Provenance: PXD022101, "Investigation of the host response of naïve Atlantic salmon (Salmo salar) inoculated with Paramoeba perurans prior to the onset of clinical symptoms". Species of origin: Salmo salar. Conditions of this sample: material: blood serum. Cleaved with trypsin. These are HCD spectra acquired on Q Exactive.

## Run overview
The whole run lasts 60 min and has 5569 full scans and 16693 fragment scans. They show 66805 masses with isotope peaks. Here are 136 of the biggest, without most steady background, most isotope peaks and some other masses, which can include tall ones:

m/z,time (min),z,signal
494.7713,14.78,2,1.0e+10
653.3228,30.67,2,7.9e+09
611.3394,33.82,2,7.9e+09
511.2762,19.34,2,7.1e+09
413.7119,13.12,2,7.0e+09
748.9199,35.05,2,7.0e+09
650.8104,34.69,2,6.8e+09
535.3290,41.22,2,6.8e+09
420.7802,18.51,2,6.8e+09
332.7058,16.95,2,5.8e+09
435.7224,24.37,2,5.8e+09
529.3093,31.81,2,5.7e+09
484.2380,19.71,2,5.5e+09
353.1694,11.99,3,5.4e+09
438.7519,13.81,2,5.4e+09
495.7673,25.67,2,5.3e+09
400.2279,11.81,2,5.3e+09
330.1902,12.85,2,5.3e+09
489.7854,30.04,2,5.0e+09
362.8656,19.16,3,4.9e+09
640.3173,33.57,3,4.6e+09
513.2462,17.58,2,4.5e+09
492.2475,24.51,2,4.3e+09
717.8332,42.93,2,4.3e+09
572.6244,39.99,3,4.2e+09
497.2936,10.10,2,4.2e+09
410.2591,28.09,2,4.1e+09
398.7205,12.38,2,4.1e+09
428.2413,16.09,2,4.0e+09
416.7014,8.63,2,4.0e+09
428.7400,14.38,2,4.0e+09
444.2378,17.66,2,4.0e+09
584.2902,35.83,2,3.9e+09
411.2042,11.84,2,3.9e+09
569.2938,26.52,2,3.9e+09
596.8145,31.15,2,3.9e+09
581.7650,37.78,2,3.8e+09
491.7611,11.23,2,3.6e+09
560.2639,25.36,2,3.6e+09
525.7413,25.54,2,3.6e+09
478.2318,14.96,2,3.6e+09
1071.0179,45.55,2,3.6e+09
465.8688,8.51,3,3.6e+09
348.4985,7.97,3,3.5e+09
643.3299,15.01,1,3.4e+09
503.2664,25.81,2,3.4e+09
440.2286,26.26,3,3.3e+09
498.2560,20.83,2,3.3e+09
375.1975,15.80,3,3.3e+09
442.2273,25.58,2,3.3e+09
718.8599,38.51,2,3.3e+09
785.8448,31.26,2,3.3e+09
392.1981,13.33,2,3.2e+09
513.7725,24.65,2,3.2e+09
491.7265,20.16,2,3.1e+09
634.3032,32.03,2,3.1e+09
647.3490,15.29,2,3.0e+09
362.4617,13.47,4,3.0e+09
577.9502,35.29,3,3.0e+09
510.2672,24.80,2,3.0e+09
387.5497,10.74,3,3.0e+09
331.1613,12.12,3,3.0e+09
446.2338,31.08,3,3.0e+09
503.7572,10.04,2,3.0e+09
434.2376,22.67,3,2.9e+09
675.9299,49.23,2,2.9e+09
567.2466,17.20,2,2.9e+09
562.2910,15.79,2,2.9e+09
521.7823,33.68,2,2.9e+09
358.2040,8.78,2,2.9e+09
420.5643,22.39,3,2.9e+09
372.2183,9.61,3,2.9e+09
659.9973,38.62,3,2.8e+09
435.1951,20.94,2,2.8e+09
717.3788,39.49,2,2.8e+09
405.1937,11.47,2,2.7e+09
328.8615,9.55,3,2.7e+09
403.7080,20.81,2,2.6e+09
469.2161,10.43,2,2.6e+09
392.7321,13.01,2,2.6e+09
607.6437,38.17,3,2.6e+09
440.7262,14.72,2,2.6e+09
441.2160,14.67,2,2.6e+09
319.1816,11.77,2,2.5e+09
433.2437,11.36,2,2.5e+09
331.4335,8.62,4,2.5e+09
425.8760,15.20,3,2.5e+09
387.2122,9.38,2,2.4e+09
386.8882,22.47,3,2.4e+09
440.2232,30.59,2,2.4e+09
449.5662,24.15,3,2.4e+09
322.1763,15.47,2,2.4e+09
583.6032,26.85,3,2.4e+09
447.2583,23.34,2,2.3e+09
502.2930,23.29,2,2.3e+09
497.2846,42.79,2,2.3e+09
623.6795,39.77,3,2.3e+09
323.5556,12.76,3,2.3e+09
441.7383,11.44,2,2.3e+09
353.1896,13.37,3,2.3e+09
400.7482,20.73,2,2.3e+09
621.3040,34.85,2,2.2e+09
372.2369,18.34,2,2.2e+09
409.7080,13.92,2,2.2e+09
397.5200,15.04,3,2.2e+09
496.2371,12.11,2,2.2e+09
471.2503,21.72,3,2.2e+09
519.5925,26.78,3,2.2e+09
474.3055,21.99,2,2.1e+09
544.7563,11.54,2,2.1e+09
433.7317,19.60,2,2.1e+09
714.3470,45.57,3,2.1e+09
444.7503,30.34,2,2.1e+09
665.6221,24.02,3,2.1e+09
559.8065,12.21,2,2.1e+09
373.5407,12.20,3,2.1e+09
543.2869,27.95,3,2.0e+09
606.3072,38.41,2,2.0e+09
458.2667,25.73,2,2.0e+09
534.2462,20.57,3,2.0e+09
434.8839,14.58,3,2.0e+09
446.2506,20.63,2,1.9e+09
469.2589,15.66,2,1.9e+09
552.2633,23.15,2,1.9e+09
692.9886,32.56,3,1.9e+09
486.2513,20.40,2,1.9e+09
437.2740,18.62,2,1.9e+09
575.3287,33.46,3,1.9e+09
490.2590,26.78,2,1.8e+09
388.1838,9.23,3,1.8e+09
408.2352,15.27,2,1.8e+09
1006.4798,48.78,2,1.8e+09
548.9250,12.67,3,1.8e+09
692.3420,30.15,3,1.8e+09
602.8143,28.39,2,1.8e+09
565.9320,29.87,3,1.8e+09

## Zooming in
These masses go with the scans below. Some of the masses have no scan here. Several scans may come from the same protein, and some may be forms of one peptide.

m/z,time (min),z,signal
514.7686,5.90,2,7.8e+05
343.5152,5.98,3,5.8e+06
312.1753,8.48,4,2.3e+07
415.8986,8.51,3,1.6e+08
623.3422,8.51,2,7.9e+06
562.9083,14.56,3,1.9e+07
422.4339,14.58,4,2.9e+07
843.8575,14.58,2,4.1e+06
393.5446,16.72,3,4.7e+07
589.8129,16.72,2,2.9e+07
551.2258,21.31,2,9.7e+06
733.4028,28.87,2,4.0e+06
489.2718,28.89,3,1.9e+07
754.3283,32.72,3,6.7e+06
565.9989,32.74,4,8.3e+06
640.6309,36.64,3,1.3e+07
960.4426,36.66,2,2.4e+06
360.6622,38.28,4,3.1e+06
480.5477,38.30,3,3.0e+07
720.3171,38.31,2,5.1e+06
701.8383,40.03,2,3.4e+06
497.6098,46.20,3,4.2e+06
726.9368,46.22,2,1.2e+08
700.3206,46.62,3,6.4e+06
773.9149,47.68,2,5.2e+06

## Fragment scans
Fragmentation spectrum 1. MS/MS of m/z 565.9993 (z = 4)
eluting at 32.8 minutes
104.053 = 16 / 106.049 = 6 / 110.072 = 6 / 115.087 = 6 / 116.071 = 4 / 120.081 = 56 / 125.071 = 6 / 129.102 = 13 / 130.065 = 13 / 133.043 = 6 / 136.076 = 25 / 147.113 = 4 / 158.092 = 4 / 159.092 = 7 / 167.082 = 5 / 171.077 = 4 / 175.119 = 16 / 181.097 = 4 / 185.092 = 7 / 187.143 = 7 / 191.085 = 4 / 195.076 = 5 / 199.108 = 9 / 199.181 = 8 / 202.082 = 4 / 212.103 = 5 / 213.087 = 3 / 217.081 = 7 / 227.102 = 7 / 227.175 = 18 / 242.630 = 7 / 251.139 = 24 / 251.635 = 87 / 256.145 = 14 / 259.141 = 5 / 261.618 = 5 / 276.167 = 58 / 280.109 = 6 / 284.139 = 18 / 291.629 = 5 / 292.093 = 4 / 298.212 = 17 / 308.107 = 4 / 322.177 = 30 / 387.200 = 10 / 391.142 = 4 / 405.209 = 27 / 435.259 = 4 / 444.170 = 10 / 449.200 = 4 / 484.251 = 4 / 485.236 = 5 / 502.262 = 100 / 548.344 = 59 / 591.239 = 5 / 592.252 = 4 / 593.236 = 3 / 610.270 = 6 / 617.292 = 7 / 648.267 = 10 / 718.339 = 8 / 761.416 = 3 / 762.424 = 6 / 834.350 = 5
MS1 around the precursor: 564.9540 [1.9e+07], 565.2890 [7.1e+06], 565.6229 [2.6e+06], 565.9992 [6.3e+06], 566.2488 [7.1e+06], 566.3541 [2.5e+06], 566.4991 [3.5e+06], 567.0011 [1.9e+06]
First choice: NPDHEKMPWC(cam)FTTDPETR
Confidence in the match: high, 99%
Also possible: -
Protein: Plasminogen (LOC106571394, A0A1S3MAB2)
Ions assigned: [(175.119, "y1"), (276.167, "y2"), (405.209, "y3"), (502.262, "y4"), (251.635, "y4²⁺"), (617.292, "y5"), (718.339, "y6"), (212.103, "b2"), (593.236, "b5"), (648.267, "b10²⁺"), (158.092, "y1-NH3"), (259.141, "y2-NH3"), (387.200, "y3-H2O"), (484.251, "y4-H2O"), (485.236, "y4-NH3"), (242.630, "y4-H2O²⁺"), (195.076, "b2-NH3"), (834.350, "b7-H2O"), (185.092, "int PD-CO"), (199.108, "int PE-CO"), (213.087, "int PD"), (217.081, "int TD"), (227.102, "int PE"), (256.145, "int PW-CO"), (280.109, "int C(cam)F-CO"), (284.139, "int PW"), (308.107, "int C(cam)F"), (444.170, "int PWC(cam)"), (591.239, "int PWC(cam)F"), (104.053, "imm M"), (110.072, "imm H"), (120.081, "imm F"), (133.043, "imm C(cam)"), (159.092, "imm W")]

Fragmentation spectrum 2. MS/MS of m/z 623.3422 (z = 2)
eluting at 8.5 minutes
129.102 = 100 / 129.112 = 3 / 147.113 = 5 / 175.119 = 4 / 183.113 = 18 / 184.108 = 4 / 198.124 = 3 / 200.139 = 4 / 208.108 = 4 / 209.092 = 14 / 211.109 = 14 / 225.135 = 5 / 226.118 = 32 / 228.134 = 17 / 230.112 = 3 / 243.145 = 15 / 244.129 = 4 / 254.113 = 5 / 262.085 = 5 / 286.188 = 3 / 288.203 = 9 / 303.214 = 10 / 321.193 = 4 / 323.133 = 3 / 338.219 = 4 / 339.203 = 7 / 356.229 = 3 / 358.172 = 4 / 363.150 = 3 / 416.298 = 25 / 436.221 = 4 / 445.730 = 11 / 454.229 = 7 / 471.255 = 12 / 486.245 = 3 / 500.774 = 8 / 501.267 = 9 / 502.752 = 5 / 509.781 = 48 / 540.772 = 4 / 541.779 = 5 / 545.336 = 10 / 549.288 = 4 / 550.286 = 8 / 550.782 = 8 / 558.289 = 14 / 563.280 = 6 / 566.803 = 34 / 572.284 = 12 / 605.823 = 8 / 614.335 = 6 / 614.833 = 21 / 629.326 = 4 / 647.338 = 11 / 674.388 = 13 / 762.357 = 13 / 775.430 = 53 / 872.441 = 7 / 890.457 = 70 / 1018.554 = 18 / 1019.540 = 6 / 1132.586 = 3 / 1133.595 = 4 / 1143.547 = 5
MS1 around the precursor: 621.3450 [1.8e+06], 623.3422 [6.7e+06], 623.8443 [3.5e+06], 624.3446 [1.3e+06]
First choice: LNKDTEEIRK
Confidence in the match: high, 99%
Also possible: -
Protein: a variant or close relative of Apolipoprotein Eb (apoeb, A0A1S3N6Y0)
Ions assigned: [(147.113, "y1"), (303.214, "y2"), (416.298, "y3"), (545.336, "y4"), (674.388, "y5"), (775.430, "y6"), (890.457, "y7"), (445.730, "y7²⁺"), (1018.554, "y8"), (509.781, "y8²⁺"), (1132.586, "y9"), (566.803, "y9²⁺"), (228.134, "b2"), (356.229, "b3"), (471.255, "b4"), (550.286, "b9²⁺"), (129.102, "y1-H2O"), (286.188, "y2-NH3"), (872.441, "y7-H2O"), (500.774, "y8-H2O²⁺"), (501.267, "y8-NH3²⁺"), (558.289, "y9-NH3²⁺"), (211.109, "b2-NH3"), (338.219, "b3-H2O"), (339.203, "b3-NH3"), (454.229, "b4-NH3"), (541.779, "b9-NH3²⁺"), (200.139, "a2"), (614.335, "precursor-H2O²⁺"), (614.833, "precursor-NH3²⁺"), (243.145, "int NK"), (244.129, "int KD"), (358.172, "int NKD"), (129.112, "imm R"), (1133.595, "y9 iso1")]

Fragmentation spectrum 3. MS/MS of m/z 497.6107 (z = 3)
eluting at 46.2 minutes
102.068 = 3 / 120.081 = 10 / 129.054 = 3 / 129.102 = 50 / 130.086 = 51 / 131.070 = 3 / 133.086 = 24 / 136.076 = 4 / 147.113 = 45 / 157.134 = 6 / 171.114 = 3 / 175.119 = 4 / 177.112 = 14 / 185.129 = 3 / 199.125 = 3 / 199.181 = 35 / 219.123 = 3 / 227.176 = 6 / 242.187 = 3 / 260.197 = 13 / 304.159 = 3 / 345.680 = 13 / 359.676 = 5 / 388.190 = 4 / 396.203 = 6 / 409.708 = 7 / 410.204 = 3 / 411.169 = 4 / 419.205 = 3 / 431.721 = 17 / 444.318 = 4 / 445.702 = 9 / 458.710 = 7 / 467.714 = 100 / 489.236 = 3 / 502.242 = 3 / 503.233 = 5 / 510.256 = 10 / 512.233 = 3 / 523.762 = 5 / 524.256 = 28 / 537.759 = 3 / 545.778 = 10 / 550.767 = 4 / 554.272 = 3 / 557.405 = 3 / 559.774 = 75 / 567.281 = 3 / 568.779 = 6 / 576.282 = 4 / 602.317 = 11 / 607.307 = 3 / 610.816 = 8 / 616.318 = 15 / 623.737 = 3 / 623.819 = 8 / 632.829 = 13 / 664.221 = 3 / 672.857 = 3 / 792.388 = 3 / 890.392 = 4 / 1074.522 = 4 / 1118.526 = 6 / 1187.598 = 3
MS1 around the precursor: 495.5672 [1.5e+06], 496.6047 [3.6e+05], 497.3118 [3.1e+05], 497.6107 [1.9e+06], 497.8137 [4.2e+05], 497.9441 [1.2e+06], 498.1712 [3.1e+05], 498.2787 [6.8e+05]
First choice: LILGPGETDIALLK and a calcium ion in place of two protons (+37.947 Da), position not fixed by the fragments
Confidence in the match: fairly high, 90%
Also possible: -
Protein: Plasminogen (LOC106571394, A0A1S3MAB2)
Ions assigned: [(147.113, "y1"), (260.197, "y2"), (444.318, "y4"), (557.405, "y5"), (576.282, "y11²⁺"), (632.829, "y12²⁺"), (227.176, "b2"), (1118.526, "b11"), (129.102, "y1-H2O"), (130.086, "y1-NH3"), (242.187, "y2-H2O"), (567.281, "y11-H2O²⁺"), (623.819, "y12-H2O²⁺"), (199.181, "a2")]

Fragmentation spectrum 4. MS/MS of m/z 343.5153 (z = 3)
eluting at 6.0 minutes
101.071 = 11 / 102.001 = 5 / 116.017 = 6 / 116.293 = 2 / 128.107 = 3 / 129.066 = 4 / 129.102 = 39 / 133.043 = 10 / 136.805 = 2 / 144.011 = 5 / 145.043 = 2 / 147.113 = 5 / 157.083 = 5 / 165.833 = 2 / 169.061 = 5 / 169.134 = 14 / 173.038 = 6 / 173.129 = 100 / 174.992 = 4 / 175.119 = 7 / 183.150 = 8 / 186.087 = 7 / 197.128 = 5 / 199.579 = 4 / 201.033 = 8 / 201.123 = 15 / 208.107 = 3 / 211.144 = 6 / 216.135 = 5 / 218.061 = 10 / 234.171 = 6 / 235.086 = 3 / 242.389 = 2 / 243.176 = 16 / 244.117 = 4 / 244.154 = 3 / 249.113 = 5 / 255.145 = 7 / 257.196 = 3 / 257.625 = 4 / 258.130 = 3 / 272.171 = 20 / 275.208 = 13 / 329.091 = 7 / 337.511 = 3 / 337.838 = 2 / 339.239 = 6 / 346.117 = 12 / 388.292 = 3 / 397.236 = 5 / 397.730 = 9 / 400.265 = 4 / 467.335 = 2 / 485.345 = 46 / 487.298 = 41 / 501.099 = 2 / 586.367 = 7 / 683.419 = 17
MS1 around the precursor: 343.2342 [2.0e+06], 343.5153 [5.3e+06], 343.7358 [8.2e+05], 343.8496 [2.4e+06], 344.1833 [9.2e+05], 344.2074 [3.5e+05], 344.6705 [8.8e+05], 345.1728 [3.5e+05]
First choice: C(cam)GQPVSKPR
Confidence in the match: high, 99%
Also possible: -
Protein: Plasminogen (LOC106571394, A0A1S3MAB2)
Ions assigned: [(175.119, "y1"), (272.171, "y2"), (400.265, "y3"), (487.298, "y4"), (244.154, "y4²⁺"), (586.367, "y5"), (683.419, "y6"), (218.061, "b2"), (346.117, "b3"), (255.145, "y2-NH3"), (397.236, "y7-H2O²⁺"), (397.730, "y7-NH3²⁺"), (329.091, "b3-NH3"), (133.043, "a1"), (337.511, "precursor-H2O³⁺"), (337.838, "precursor-NH3³⁺"), (101.071, "imm Q")]

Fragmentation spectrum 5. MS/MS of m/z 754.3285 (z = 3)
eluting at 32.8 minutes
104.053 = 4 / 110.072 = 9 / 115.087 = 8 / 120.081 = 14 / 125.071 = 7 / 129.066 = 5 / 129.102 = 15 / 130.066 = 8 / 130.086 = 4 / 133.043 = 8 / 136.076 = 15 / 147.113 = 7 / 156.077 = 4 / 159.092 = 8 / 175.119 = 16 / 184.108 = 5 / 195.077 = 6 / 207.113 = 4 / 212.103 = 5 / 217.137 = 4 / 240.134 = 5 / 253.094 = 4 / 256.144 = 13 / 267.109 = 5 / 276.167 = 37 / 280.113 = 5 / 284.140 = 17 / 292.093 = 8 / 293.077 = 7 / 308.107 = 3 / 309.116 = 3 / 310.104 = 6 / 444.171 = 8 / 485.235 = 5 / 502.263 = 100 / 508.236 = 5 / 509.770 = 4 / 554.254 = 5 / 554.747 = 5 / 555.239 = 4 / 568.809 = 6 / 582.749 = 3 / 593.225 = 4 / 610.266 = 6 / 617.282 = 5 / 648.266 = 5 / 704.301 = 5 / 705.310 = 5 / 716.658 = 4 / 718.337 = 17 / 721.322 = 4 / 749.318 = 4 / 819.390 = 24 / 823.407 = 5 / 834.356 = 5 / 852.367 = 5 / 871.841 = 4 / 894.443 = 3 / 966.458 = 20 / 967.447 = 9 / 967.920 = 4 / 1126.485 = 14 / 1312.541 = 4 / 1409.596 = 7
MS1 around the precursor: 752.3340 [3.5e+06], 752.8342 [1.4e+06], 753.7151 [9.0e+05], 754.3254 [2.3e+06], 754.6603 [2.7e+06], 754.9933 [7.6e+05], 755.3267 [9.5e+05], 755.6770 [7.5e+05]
Same neutral mass as scan 1, in a different charge state and at about the same time. The peaks in common include that scan's b2, b5, b10²⁺, y1, y2, y4, y5 and y6.
First choice: NPDHEKMPWC(cam)FTTDPETR
Confidence in the match: high, 99%
Also possible: -
Protein: Plasminogen (LOC106571394, A0A1S3MAB2)
Ions assigned: [(175.119, "y1"), (276.167, "y2"), (502.263, "y4"), (617.282, "y5"), (718.337, "y6"), (819.390, "y7"), (966.458, "y8"), (1126.485, "y9"), (1312.541, "y10"), (1409.596, "y11"), (705.310, "y11²⁺"), (967.920, "y15²⁺"), (212.103, "b2"), (593.225, "b5"), (721.322, "b6"), (852.367, "b7"), (648.266, "b10²⁺"), (485.235, "y4-NH3"), (554.747, "y9-H2O²⁺"), (555.239, "y9-NH3²⁺"), (195.077, "b2-NH3"), (309.116, "b3-H2O"), (310.104, "b3-NH3"), (704.301, "b6-NH3"), (834.356, "b7-H2O"), (871.841, "b14-NH3²⁺"), (184.108, "a2"), (253.094, "int DH"), (256.144, "int PW-CO"), (267.109, "int HE"), (280.113, "int C(cam)F-CO"), (284.140, "int PW"), (308.107, "int C(cam)F"), (444.171, "int PWC(cam)"), (104.053, "imm M"), (110.072, "imm H"), (120.081, "imm F"), (133.043, "imm C(cam)"), (159.092, "imm W")]

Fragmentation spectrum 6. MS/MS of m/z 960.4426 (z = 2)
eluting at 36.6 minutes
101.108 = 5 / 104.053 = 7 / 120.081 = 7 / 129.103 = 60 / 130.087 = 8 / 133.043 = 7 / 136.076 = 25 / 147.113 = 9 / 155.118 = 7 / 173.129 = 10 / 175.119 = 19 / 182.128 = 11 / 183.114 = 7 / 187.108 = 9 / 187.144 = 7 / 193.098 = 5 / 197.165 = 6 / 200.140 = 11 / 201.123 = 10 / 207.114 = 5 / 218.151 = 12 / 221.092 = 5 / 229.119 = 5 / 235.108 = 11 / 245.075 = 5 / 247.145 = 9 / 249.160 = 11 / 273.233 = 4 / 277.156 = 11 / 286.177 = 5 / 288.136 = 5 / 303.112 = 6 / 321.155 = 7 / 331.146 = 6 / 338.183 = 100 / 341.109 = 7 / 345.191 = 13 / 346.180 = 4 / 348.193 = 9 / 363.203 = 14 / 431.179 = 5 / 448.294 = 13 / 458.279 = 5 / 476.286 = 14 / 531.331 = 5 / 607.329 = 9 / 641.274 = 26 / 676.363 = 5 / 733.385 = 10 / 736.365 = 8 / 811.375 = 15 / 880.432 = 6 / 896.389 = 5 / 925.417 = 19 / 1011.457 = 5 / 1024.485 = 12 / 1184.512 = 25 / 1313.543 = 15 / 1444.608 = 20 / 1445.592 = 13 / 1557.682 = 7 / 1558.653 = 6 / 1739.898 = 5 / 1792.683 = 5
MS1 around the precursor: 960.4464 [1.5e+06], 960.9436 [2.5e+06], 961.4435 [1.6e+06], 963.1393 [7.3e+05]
First choice: KAYLMEC(cam)VNGIGMDYR
Confidence in the match: high, 99%
Also possible: -
Protein: Plasminogen (LOC106571394, A0A1S3MAB2)
Ions assigned: [(175.119, "y1"), (338.183, "y2"), (641.274, "y5"), (811.375, "y7"), (925.417, "y8"), (1024.485, "y9"), (1184.512, "y10"), (1313.543, "y11"), (1444.608, "y12"), (1557.682, "y13"), (200.140, "b2"), (363.203, "b3"), (476.286, "b4"), (607.329, "b5"), (736.365, "b6"), (896.389, "b7"), (321.155, "y2-NH3"), (182.128, "b2-H2O"), (183.114, "b2-NH3"), (345.191, "b3-H2O"), (346.180, "b3-NH3"), (458.279, "b4-H2O"), (101.108, "a1"), (448.294, "a4"), (207.114, "int AY-CO"), (235.108, "int AY"), (249.160, "int YL-CO"), (277.156, "int YL"), (348.193, "int AYL"), (104.053, "imm M"), (133.043, "imm C(cam)"), (136.076, "imm Y")]

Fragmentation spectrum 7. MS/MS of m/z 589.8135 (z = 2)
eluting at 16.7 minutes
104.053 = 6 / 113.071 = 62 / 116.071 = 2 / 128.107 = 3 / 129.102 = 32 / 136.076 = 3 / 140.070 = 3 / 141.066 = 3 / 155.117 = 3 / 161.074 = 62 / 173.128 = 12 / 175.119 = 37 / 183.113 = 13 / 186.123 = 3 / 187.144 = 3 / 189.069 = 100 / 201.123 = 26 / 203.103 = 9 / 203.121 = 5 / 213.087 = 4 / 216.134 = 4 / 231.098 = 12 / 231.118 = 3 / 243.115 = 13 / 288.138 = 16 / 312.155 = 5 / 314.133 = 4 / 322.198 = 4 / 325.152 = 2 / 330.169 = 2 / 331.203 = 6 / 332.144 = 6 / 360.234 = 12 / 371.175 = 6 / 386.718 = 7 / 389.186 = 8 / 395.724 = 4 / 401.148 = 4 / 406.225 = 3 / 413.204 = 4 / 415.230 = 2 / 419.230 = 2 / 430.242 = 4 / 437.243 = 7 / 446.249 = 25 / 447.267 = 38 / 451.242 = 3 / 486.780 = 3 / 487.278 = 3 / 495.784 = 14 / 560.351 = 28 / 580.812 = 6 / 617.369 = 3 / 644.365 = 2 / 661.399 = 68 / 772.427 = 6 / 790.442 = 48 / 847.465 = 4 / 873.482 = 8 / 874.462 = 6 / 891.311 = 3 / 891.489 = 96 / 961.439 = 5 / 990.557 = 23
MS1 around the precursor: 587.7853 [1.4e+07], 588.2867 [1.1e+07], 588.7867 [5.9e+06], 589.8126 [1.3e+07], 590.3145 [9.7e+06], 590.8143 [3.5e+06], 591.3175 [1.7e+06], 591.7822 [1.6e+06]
First choice: GMVTETISGKR
Confidence in the match: high, 99%
Also possible: -
Protein: Plasminogen (LOC106571394, A0A1S3MAB2)
Ions assigned: [(175.119, "y1"), (360.234, "y3"), (447.267, "y4"), (560.351, "y5"), (661.399, "y6"), (331.203, "y6²⁺"), (790.442, "y7"), (395.724, "y7²⁺"), (891.489, "y8"), (446.249, "y8²⁺"), (990.557, "y9"), (495.784, "y9²⁺"), (189.069, "b2"), (288.138, "b3"), (389.186, "b4"), (430.242, "y4-NH3"), (322.198, "y6-H2O²⁺"), (772.427, "y7-H2O"), (386.718, "y7-H2O²⁺"), (873.482, "y8-H2O"), (874.462, "y8-NH3"), (437.243, "y8-H2O²⁺"), (486.780, "y9-H2O²⁺"), (371.175, "b4-H2O"), (161.074, "a2"), (580.812, "precursor-H2O²⁺"), (173.128, "int VT-CO"), (183.113, "int VT-H2O"), (186.123, "int GK"), (201.123, "int VT"), (203.103, "int TE-CO"), (203.121, "int MV-CO"), (213.087, "int TE-H2O"), (231.098, "int TE"), (231.118, "int MV"), (314.133, "int TET-H2O"), (332.144, "int TET"), (104.053, "imm M"), (487.278, "y9-H2O²⁺ iso1")]

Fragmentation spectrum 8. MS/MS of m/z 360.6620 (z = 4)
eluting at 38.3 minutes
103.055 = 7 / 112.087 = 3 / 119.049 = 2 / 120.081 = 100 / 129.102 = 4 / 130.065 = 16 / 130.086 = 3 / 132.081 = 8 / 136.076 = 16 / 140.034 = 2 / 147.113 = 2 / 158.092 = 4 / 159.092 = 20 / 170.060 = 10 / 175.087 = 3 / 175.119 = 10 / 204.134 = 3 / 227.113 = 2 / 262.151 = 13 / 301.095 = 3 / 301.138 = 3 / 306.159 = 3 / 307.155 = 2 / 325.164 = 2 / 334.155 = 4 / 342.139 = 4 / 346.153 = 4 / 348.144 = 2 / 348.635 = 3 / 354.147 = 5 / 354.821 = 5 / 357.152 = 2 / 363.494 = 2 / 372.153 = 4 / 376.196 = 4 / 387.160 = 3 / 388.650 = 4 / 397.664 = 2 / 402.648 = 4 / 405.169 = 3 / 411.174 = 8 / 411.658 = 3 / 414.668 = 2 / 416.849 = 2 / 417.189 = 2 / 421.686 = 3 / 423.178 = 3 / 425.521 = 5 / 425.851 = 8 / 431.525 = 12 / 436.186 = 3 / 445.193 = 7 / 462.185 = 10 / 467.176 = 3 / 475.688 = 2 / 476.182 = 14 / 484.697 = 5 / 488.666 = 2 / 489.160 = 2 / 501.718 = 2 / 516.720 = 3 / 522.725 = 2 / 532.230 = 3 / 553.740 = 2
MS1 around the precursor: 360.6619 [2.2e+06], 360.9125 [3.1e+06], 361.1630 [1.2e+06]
First choice: FWTYVSEINSR plus a calcium ion in place of two protons (+37.947 Da), site not determined
Confidence in the match: medium, 70%
Also possible: anything else, very low, 30%
Protein: Apolipoprotein Eb (apoeb, A0A1S3N6Y0), if the peptide is right
Ions assigned: [(175.119, "y1"), (262.151, "y2"), (376.196, "y3"), (372.153, "y6²⁺"), (421.686, "y7²⁺"), (553.740, "y9²⁺"), (334.155, "b2"), (158.092, "y1-NH3"), (417.189, "b3-H2O"), (306.159, "a2"), (112.087, "imm R-NH3"), (120.081, "imm F"), (136.076, "imm Y"), (159.092, "imm W")]

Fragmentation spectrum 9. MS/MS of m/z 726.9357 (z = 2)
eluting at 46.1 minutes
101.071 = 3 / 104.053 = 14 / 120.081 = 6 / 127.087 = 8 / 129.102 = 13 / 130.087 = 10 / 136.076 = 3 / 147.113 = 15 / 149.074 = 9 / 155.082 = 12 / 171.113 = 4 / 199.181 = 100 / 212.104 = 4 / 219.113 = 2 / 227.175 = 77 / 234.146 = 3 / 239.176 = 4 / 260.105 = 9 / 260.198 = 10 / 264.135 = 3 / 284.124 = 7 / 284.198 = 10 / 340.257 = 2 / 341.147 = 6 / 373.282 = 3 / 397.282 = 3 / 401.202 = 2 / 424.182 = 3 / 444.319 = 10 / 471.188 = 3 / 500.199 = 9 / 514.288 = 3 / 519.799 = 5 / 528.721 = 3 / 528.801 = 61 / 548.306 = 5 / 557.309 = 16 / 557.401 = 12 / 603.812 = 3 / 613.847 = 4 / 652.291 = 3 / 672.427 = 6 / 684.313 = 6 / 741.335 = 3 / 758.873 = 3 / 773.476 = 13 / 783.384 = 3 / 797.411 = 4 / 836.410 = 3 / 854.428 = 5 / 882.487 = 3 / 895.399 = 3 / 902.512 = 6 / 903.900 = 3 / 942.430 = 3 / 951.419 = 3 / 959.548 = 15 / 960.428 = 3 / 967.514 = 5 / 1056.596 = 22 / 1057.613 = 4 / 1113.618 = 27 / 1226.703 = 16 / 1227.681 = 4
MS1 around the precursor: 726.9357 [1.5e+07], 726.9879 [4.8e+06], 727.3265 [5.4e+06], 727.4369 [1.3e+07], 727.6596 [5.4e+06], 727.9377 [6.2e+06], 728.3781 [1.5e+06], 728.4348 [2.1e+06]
Against scan 3, the neutral mass is about 37.95 Da lighter. Shared peaks include scan 3's b2, y1, y2, y4 and y5. Moved by the same mass, divided by the ion's charge: that scan's y11²⁺ to 557.309, y12²⁺ to 613.847.
First choice: LILGPGETDIALLK
Confidence in the match: high, 99%
Also possible: -
Protein: Plasminogen (LOC106571394, A0A1S3MAB2)
Ions assigned: [(147.113, "y1"), (260.198, "y2"), (373.282, "y3"), (444.319, "y4"), (557.401, "y5"), (672.427, "y6"), (773.476, "y7"), (902.512, "y8"), (959.548, "y9"), (1056.596, "y10"), (528.801, "y10²⁺"), (1113.618, "y11"), (557.309, "y11²⁺"), (1226.703, "y12"), (613.847, "y12²⁺"), (227.175, "b2"), (340.257, "b3"), (397.282, "b4"), (129.102, "y1-H2O"), (130.087, "y1-NH3"), (519.799, "y10-H2O²⁺"), (548.306, "y11-H2O²⁺"), (199.181, "a2"), (127.087, "int GP-CO"), (155.082, "int GP"), (171.113, "int LG"), (212.104, "int GPG"), (284.124, "int PGE"), (284.198, "int ILG"), (341.147, "int GPGE"), (401.202, "int TDIA"), (500.199, "int PGETD")]

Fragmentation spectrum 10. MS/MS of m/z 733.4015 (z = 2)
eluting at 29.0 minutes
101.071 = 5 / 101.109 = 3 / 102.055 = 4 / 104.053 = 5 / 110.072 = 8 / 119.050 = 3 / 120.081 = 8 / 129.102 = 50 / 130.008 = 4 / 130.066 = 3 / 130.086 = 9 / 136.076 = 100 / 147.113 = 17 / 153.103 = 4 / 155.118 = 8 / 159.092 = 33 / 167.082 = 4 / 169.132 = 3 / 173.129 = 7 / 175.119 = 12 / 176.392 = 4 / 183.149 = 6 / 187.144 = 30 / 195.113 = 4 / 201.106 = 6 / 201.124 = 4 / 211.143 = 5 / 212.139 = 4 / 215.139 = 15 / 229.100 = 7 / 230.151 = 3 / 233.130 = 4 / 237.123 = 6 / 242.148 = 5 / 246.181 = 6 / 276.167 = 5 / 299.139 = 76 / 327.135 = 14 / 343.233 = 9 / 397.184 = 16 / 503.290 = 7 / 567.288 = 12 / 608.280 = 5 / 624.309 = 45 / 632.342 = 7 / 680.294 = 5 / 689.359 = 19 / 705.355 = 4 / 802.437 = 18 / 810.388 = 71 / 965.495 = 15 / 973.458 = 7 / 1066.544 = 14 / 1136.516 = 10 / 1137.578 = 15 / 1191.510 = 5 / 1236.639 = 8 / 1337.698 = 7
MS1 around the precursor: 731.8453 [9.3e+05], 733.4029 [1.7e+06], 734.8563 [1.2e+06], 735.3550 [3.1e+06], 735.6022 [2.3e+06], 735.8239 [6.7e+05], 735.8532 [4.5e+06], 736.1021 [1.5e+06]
First choice: KTVATYLGEIQSR
Confidence in the match: high, 99%
Also possible: -
Protein: a variant or close relative of Apolipoprotein Eb (apoeb, A0A1S3N6Y0)
Ions assigned: [(175.119, "y1"), (503.290, "y4"), (632.342, "y5"), (689.359, "y6"), (802.437, "y7"), (965.495, "y8"), (1066.544, "y9"), (1137.578, "y10"), (1236.639, "y11"), (1337.698, "y12"), (230.151, "b2"), (212.139, "b2-H2O"), (101.109, "a1"), (101.071, "imm Q"), (102.055, "imm E"), (136.076, "imm Y")]

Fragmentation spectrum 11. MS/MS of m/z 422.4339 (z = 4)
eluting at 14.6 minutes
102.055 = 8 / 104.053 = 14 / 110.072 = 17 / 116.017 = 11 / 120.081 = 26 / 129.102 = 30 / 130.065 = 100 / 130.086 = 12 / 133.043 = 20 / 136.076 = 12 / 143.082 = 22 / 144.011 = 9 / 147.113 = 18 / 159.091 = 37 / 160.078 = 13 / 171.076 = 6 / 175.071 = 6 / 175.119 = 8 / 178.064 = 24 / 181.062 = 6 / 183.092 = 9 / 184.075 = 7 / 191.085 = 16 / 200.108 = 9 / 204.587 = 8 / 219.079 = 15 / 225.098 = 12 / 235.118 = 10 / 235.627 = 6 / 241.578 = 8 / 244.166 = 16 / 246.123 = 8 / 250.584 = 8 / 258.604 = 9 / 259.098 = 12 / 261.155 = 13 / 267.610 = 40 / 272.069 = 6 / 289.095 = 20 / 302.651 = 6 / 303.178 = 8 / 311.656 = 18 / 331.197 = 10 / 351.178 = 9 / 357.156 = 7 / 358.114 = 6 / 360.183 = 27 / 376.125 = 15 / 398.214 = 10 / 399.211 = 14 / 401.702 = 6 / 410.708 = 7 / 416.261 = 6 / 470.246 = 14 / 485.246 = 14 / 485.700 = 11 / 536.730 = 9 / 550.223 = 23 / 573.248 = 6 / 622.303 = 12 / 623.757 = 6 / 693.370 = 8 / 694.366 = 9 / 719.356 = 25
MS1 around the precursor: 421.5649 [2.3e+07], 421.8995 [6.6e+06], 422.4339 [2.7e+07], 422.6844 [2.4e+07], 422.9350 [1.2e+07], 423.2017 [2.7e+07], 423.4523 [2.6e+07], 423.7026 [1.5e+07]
First choice: C(cam)QSWSSMTPHSHNK
Confidence in the match: high, 99%
Also possible: -
Protein: Plasminogen (LOC106571394, A0A1S3MAB2)
Ions assigned: [(147.113, "y1"), (261.155, "y2"), (398.214, "y3"), (485.246, "y4"), (622.303, "y5"), (311.656, "y5²⁺"), (719.356, "y6"), (360.183, "y6²⁺"), (410.708, "y7²⁺"), (289.095, "b2"), (376.125, "b3"), (129.102, "y1-H2O"), (130.086, "y1-NH3"), (302.651, "y5-H2O²⁺"), (351.178, "y6-H2O²⁺"), (401.702, "y7-H2O²⁺"), (272.069, "b2-NH3"), (358.114, "b3-H2O"), (133.043, "a1"), (573.248, "int PHSHN"), (104.053, "imm M"), (110.072, "imm H"), (159.091, "imm W")]
Probably mixed in: RNQAVNYIQR, charge 3, m/z 421.23; its peaks: y1 175.119, y2 303.178, b3 399.211, y3 416.261, b4 470.246, y5 693.370

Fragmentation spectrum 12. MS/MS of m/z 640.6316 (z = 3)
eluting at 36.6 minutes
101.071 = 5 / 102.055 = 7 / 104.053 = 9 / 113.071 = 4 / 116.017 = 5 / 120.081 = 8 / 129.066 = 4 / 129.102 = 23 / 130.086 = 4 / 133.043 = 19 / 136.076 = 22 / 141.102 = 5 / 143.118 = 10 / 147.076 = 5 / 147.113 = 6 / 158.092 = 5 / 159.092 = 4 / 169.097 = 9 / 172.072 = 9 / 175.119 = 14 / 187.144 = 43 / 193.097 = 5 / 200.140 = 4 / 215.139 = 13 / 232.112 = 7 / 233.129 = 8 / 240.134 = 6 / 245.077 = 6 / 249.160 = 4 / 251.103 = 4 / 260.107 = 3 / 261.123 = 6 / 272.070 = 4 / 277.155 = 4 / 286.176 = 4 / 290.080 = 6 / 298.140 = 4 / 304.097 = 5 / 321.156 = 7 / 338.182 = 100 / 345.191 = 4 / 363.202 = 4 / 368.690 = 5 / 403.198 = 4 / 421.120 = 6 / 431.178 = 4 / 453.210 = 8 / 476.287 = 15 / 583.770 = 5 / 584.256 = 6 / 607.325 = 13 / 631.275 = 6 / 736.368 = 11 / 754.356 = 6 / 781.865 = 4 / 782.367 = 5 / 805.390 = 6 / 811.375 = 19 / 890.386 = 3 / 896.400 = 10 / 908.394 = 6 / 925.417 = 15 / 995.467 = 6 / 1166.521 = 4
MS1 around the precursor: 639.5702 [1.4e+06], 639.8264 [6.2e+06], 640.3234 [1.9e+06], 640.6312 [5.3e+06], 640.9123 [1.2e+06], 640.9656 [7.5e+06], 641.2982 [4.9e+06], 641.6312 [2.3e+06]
Same neutral mass as scan 6, in a different charge state and at about the same time. Shared peaks include that scan's b4, b5, b6, b7, y1, y2, y7 and y8.
First choice: KAYLMEC(cam)VNGIGMDYR
Confidence in the match: high, 99%
Also possible: -
Protein: Plasminogen (LOC106571394, A0A1S3MAB2)
Ions assigned: [(175.119, "y1"), (338.182, "y2"), (453.210, "y3"), (754.356, "y6"), (811.375, "y7"), (925.417, "y8"), (200.140, "b2"), (363.202, "b3"), (476.287, "b4"), (607.325, "b5"), (736.368, "b6"), (368.690, "b6²⁺"), (896.400, "b7"), (995.467, "b8"), (583.770, "b10²⁺"), (158.092, "y1-NH3"), (321.156, "y2-NH3"), (908.394, "y8-NH3"), (345.191, "b3-H2O"), (172.072, "int NG"), (232.112, "int C(cam)V-CO"), (249.160, "int YL-CO"), (260.107, "int C(cam)V"), (272.070, "int EC(cam)-H2O"), (277.155, "int YL"), (290.080, "int EC(cam)"), (304.097, "int GMD"), (421.120, "int MEC(cam)"), (102.055, "imm E"), (104.053, "imm M"), (133.043, "imm C(cam)"), (136.076, "imm Y")]

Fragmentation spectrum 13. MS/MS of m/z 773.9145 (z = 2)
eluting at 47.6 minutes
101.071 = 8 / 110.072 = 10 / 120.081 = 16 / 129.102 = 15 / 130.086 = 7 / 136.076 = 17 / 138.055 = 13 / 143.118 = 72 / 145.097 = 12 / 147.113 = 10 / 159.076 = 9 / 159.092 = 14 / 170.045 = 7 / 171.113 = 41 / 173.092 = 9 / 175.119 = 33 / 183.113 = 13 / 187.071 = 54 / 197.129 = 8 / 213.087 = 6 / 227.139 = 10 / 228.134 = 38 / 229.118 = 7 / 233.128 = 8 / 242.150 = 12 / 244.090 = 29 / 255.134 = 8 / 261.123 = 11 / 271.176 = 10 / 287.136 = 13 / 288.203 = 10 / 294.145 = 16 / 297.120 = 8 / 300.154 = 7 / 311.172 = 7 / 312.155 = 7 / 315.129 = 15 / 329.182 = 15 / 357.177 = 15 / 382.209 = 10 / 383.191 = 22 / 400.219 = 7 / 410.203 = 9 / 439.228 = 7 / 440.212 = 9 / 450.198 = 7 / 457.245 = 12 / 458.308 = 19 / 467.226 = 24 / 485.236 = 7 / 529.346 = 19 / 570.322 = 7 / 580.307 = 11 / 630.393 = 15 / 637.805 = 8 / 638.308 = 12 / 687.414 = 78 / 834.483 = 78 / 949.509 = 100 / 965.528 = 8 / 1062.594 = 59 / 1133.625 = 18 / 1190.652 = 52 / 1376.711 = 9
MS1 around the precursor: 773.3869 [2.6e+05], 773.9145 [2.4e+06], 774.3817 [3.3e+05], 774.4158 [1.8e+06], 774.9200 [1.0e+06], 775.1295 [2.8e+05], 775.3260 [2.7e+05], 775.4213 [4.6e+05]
First choice: none found

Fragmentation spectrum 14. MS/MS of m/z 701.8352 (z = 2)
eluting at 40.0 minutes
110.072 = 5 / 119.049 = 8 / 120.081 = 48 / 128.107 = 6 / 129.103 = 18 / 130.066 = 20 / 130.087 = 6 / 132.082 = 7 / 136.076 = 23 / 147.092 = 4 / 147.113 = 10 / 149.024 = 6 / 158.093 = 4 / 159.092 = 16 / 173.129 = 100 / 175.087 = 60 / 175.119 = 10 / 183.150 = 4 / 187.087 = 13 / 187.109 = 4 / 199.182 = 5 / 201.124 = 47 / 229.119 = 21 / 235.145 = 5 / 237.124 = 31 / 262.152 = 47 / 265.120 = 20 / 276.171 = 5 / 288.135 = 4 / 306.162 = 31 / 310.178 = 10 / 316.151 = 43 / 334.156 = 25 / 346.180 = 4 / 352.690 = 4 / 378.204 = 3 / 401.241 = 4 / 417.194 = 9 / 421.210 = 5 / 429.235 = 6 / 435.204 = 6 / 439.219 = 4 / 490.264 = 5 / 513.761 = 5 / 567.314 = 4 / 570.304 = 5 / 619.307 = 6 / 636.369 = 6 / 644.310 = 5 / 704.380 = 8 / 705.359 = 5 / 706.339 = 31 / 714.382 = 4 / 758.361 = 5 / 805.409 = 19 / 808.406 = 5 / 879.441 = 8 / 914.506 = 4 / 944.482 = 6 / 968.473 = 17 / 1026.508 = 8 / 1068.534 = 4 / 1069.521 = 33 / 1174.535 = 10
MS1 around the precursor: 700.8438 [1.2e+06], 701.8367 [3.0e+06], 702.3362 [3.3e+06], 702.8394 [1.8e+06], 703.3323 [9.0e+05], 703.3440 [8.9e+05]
First choice: FWTYVSEIN(deam)SR
Confidence in the match: high, 99%
Also possible: -
Protein: Apolipoprotein Eb (apoeb, A0A1S3N6Y0)
Ions assigned: [(175.119, "y1"), (262.152, "y2"), (490.264, "y4"), (619.307, "y5"), (706.339, "y6"), (805.409, "y7"), (968.473, "y8"), (1069.521, "y9"), (334.156, "b2"), (435.204, "b3"), (158.093, "y1-NH3"), (417.194, "b3-H2O"), (306.162, "a2"), (316.151, "int VSE"), (429.235, "int VSEI"), (120.081, "imm F"), (136.076, "imm Y"), (159.092, "imm W")]

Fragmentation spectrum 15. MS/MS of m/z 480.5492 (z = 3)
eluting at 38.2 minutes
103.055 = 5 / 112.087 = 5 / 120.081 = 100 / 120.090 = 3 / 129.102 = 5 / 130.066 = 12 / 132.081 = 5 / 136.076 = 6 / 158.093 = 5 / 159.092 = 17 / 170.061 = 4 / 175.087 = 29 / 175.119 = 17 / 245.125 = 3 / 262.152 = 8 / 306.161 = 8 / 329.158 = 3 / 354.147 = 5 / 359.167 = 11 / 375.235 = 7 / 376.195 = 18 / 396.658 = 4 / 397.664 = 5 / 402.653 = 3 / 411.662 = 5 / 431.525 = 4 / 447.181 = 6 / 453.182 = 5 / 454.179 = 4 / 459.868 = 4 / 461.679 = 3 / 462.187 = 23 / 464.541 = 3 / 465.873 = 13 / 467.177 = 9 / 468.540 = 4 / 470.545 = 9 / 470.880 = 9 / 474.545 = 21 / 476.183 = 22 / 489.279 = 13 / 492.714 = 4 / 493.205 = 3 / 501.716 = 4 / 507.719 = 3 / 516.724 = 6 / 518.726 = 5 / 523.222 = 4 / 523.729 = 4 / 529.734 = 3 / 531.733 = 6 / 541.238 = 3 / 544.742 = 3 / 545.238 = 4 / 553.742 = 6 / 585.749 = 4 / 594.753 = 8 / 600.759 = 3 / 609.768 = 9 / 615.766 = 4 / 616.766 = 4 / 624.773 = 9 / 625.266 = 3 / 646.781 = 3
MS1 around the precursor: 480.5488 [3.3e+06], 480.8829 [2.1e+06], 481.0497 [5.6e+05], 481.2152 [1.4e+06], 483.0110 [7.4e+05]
First choice: FWTYVSEINSR, carrying a potassium ion in place of a proton (+37.956 Da) at an undetermined site
Confidence in the match: fairly high, 90%
Also possible: -
Protein: Apolipoprotein Eb (apoeb, A0A1S3N6Y0)
Ions assigned: [(175.119, "y1"), (262.152, "y2"), (376.195, "y3"), (489.279, "y4"), (431.525, "y10³⁺"), (158.093, "y1-NH3"), (245.125, "y2-NH3"), (359.167, "y3-NH3"), (544.742, "y9-H2O²⁺"), (545.238, "y9-NH3²⁺"), (306.161, "a2"), (474.545, "precursor-H2O³⁺"), (112.087, "imm R-NH3"), (120.081, "imm F"), (136.076, "imm Y"), (159.092, "imm W")]

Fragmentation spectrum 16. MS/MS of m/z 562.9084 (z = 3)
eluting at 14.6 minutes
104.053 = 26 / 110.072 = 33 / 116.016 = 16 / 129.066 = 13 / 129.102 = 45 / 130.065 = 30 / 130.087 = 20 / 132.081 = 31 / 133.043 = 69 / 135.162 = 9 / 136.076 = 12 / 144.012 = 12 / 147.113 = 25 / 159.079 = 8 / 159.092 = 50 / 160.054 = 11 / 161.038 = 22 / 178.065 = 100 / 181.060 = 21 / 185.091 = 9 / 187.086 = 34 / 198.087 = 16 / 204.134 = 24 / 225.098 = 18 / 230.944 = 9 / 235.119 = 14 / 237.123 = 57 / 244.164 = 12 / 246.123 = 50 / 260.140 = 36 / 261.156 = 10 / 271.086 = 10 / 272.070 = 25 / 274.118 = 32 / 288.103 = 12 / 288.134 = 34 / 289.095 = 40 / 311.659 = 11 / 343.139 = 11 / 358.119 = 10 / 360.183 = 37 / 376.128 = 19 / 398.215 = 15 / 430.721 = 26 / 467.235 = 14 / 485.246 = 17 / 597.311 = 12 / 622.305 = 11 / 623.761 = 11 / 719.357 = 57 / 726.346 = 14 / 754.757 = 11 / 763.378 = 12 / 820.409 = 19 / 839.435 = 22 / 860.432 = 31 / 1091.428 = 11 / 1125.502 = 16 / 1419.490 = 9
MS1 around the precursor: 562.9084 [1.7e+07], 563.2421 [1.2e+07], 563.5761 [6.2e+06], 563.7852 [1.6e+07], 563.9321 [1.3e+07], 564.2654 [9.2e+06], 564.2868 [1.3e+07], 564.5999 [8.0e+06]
Same neutral mass as scan 11, at another charge and at about the same time. The peaks in common include scan 11's y1, y2, y3, y4, y5, y5²⁺, y6 and y6²⁺.
First choice: C(cam)QSWSSMTPHSHNK
Confidence in the match: high, 99%
Also possible: -
Protein: Plasminogen (LOC106571394, A0A1S3MAB2)
Ions assigned: [(147.113, "y1"), (261.156, "y2"), (398.215, "y3"), (485.246, "y4"), (622.305, "y5"), (311.659, "y5²⁺"), (719.357, "y6"), (360.183, "y6²⁺"), (820.409, "y7"), (1125.502, "y10"), (289.095, "b2"), (376.128, "b3"), (129.102, "y1-H2O"), (130.087, "y1-NH3"), (467.235, "y4-H2O"), (271.086, "b2-H2O"), (272.070, "b2-NH3"), (358.119, "b3-H2O"), (133.043, "a1"), (104.053, "imm M"), (110.072, "imm H"), (159.092, "imm W")]

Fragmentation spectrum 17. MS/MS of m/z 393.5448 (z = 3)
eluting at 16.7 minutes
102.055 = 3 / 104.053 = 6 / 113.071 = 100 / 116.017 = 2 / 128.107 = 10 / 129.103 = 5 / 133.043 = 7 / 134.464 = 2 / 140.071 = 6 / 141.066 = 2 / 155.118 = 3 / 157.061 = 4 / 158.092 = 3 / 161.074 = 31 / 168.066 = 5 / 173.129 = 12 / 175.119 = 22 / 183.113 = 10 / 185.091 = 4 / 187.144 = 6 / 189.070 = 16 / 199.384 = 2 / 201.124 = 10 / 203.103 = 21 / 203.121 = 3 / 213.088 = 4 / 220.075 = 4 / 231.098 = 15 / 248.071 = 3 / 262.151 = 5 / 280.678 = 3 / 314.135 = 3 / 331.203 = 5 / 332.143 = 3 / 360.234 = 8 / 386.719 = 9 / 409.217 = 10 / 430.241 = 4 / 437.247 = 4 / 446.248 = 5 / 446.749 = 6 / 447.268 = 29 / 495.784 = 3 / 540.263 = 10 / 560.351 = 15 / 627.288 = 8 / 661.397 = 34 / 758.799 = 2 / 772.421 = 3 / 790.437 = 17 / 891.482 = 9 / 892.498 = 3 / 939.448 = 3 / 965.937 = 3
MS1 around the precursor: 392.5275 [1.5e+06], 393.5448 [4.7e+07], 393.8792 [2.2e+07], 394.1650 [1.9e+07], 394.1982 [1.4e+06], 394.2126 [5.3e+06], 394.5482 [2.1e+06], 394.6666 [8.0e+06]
The same neutral mass as scan 7, in a different charge state and at about the same time. Recurring here: scan 7's y4, y5, y6, y6²⁺, y7, y8, y8²⁺ and y9²⁺.
First choice: GMVTETISGKR
Confidence in the match: high, 99%
Also possible: -
Protein: Plasminogen (LOC106571394, A0A1S3MAB2)
Ions assigned: [(175.119, "y1"), (360.234, "y3"), (447.268, "y4"), (560.351, "y5"), (280.678, "y5²⁺"), (661.397, "y6"), (331.203, "y6²⁺"), (790.437, "y7"), (891.482, "y8"), (446.248, "y8²⁺"), (495.784, "y9²⁺"), (189.070, "b2"), (158.092, "y1-NH3"), (430.241, "y4-NH3"), (772.421, "y7-H2O"), (386.719, "y7-H2O²⁺"), (437.247, "y8-H2O²⁺"), (161.074, "a2"), (173.129, "int VT-CO"), (183.113, "int VT-H2O"), (201.124, "int VT"), (203.103, "int TE-CO"), (213.088, "int TE-H2O"), (231.098, "int TE"), (314.135, "int TET-H2O"), (332.143, "int TET"), (102.055, "imm E"), (104.053, "imm M")]

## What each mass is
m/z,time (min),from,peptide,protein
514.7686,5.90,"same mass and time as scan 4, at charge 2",C(cam)GQPVSKPR,Plasminogen (A0A1S3MAB2)
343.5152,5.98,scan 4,C(cam)GQPVSKPR,Plasminogen (A0A1S3MAB2)
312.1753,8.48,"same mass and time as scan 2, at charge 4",LNKDTEEIRK,a variant or close relative of apoeb
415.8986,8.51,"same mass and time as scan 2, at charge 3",LNKDTEEIRK,a variant or close relative of apoeb
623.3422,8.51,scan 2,LNKDTEEIRK,a variant or close relative of apoeb
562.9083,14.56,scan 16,C(cam)QSWSSMTPHSHNK,Plasminogen (A0A1S3MAB2)
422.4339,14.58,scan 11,C(cam)QSWSSMTPHSHNK,Plasminogen (A0A1S3MAB2)
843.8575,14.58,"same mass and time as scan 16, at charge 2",C(cam)QSWSSMTPHSHNK,Plasminogen (A0A1S3MAB2)
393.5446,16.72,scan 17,GMVTETISGKR,Plasminogen (A0A1S3MAB2)
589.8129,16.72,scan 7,GMVTETISGKR,Plasminogen (A0A1S3MAB2)
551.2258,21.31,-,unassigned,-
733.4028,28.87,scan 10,KTVATYLGEIQSR,a variant or close relative of apoeb
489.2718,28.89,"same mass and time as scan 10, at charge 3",KTVATYLGEIQSR,a variant or close relative of apoeb
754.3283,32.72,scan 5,NPDHEKMPWC(cam)FTTDPETR,Plasminogen (A0A1S3MAB2)
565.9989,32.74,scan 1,NPDHEKMPWC(cam)FTTDPETR,Plasminogen (A0A1S3MAB2)
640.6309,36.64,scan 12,KAYLMEC(cam)VNGIGMDYR,Plasminogen (A0A1S3MAB2)
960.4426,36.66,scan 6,KAYLMEC(cam)VNGIGMDYR,Plasminogen (A0A1S3MAB2)
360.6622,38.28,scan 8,FWTYVSEINSR with a calcium ion in place of two protons (+37.947 Da); the site is not settled (uncertain),"apoeb, if the peptide is right"
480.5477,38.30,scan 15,FWTYVSEINSR + a potassium ion in place of a proton (+37.956 Da) (site open),apoeb
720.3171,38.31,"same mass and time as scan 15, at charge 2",FWTYVSEINSR with a potassium ion in place of a proton (+37.956 Da) (unlocalised),apoeb
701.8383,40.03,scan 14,FWTYVSEIN(deam)SR,apoeb
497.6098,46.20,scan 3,"LILGPGETDIALLK, carrying a calcium ion in place of two protons (+37.947 Da) at an undetermined site",Plasminogen (A0A1S3MAB2)
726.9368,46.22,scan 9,LILGPGETDIALLK,Plasminogen (A0A1S3MAB2)
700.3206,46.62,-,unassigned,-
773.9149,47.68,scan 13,unassigned,-

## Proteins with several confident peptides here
- Scans 1, 3, 4, 5, 6, 7, 9, 11, 12, 16 and 17: 6 peptides of Plasminogen (LOC106571394, A0A1S3MAB2). These scans cover residues 97-112, 326-343, 380-404, 562-570 and 652-665 of its 806 residues.
- Scans 2, 10, 14 and 15: 3 peptides of Apolipoprotein Eb (apoeb, A0A1S3N6Y0) or of its close relatives. Scan 8 may belong here too.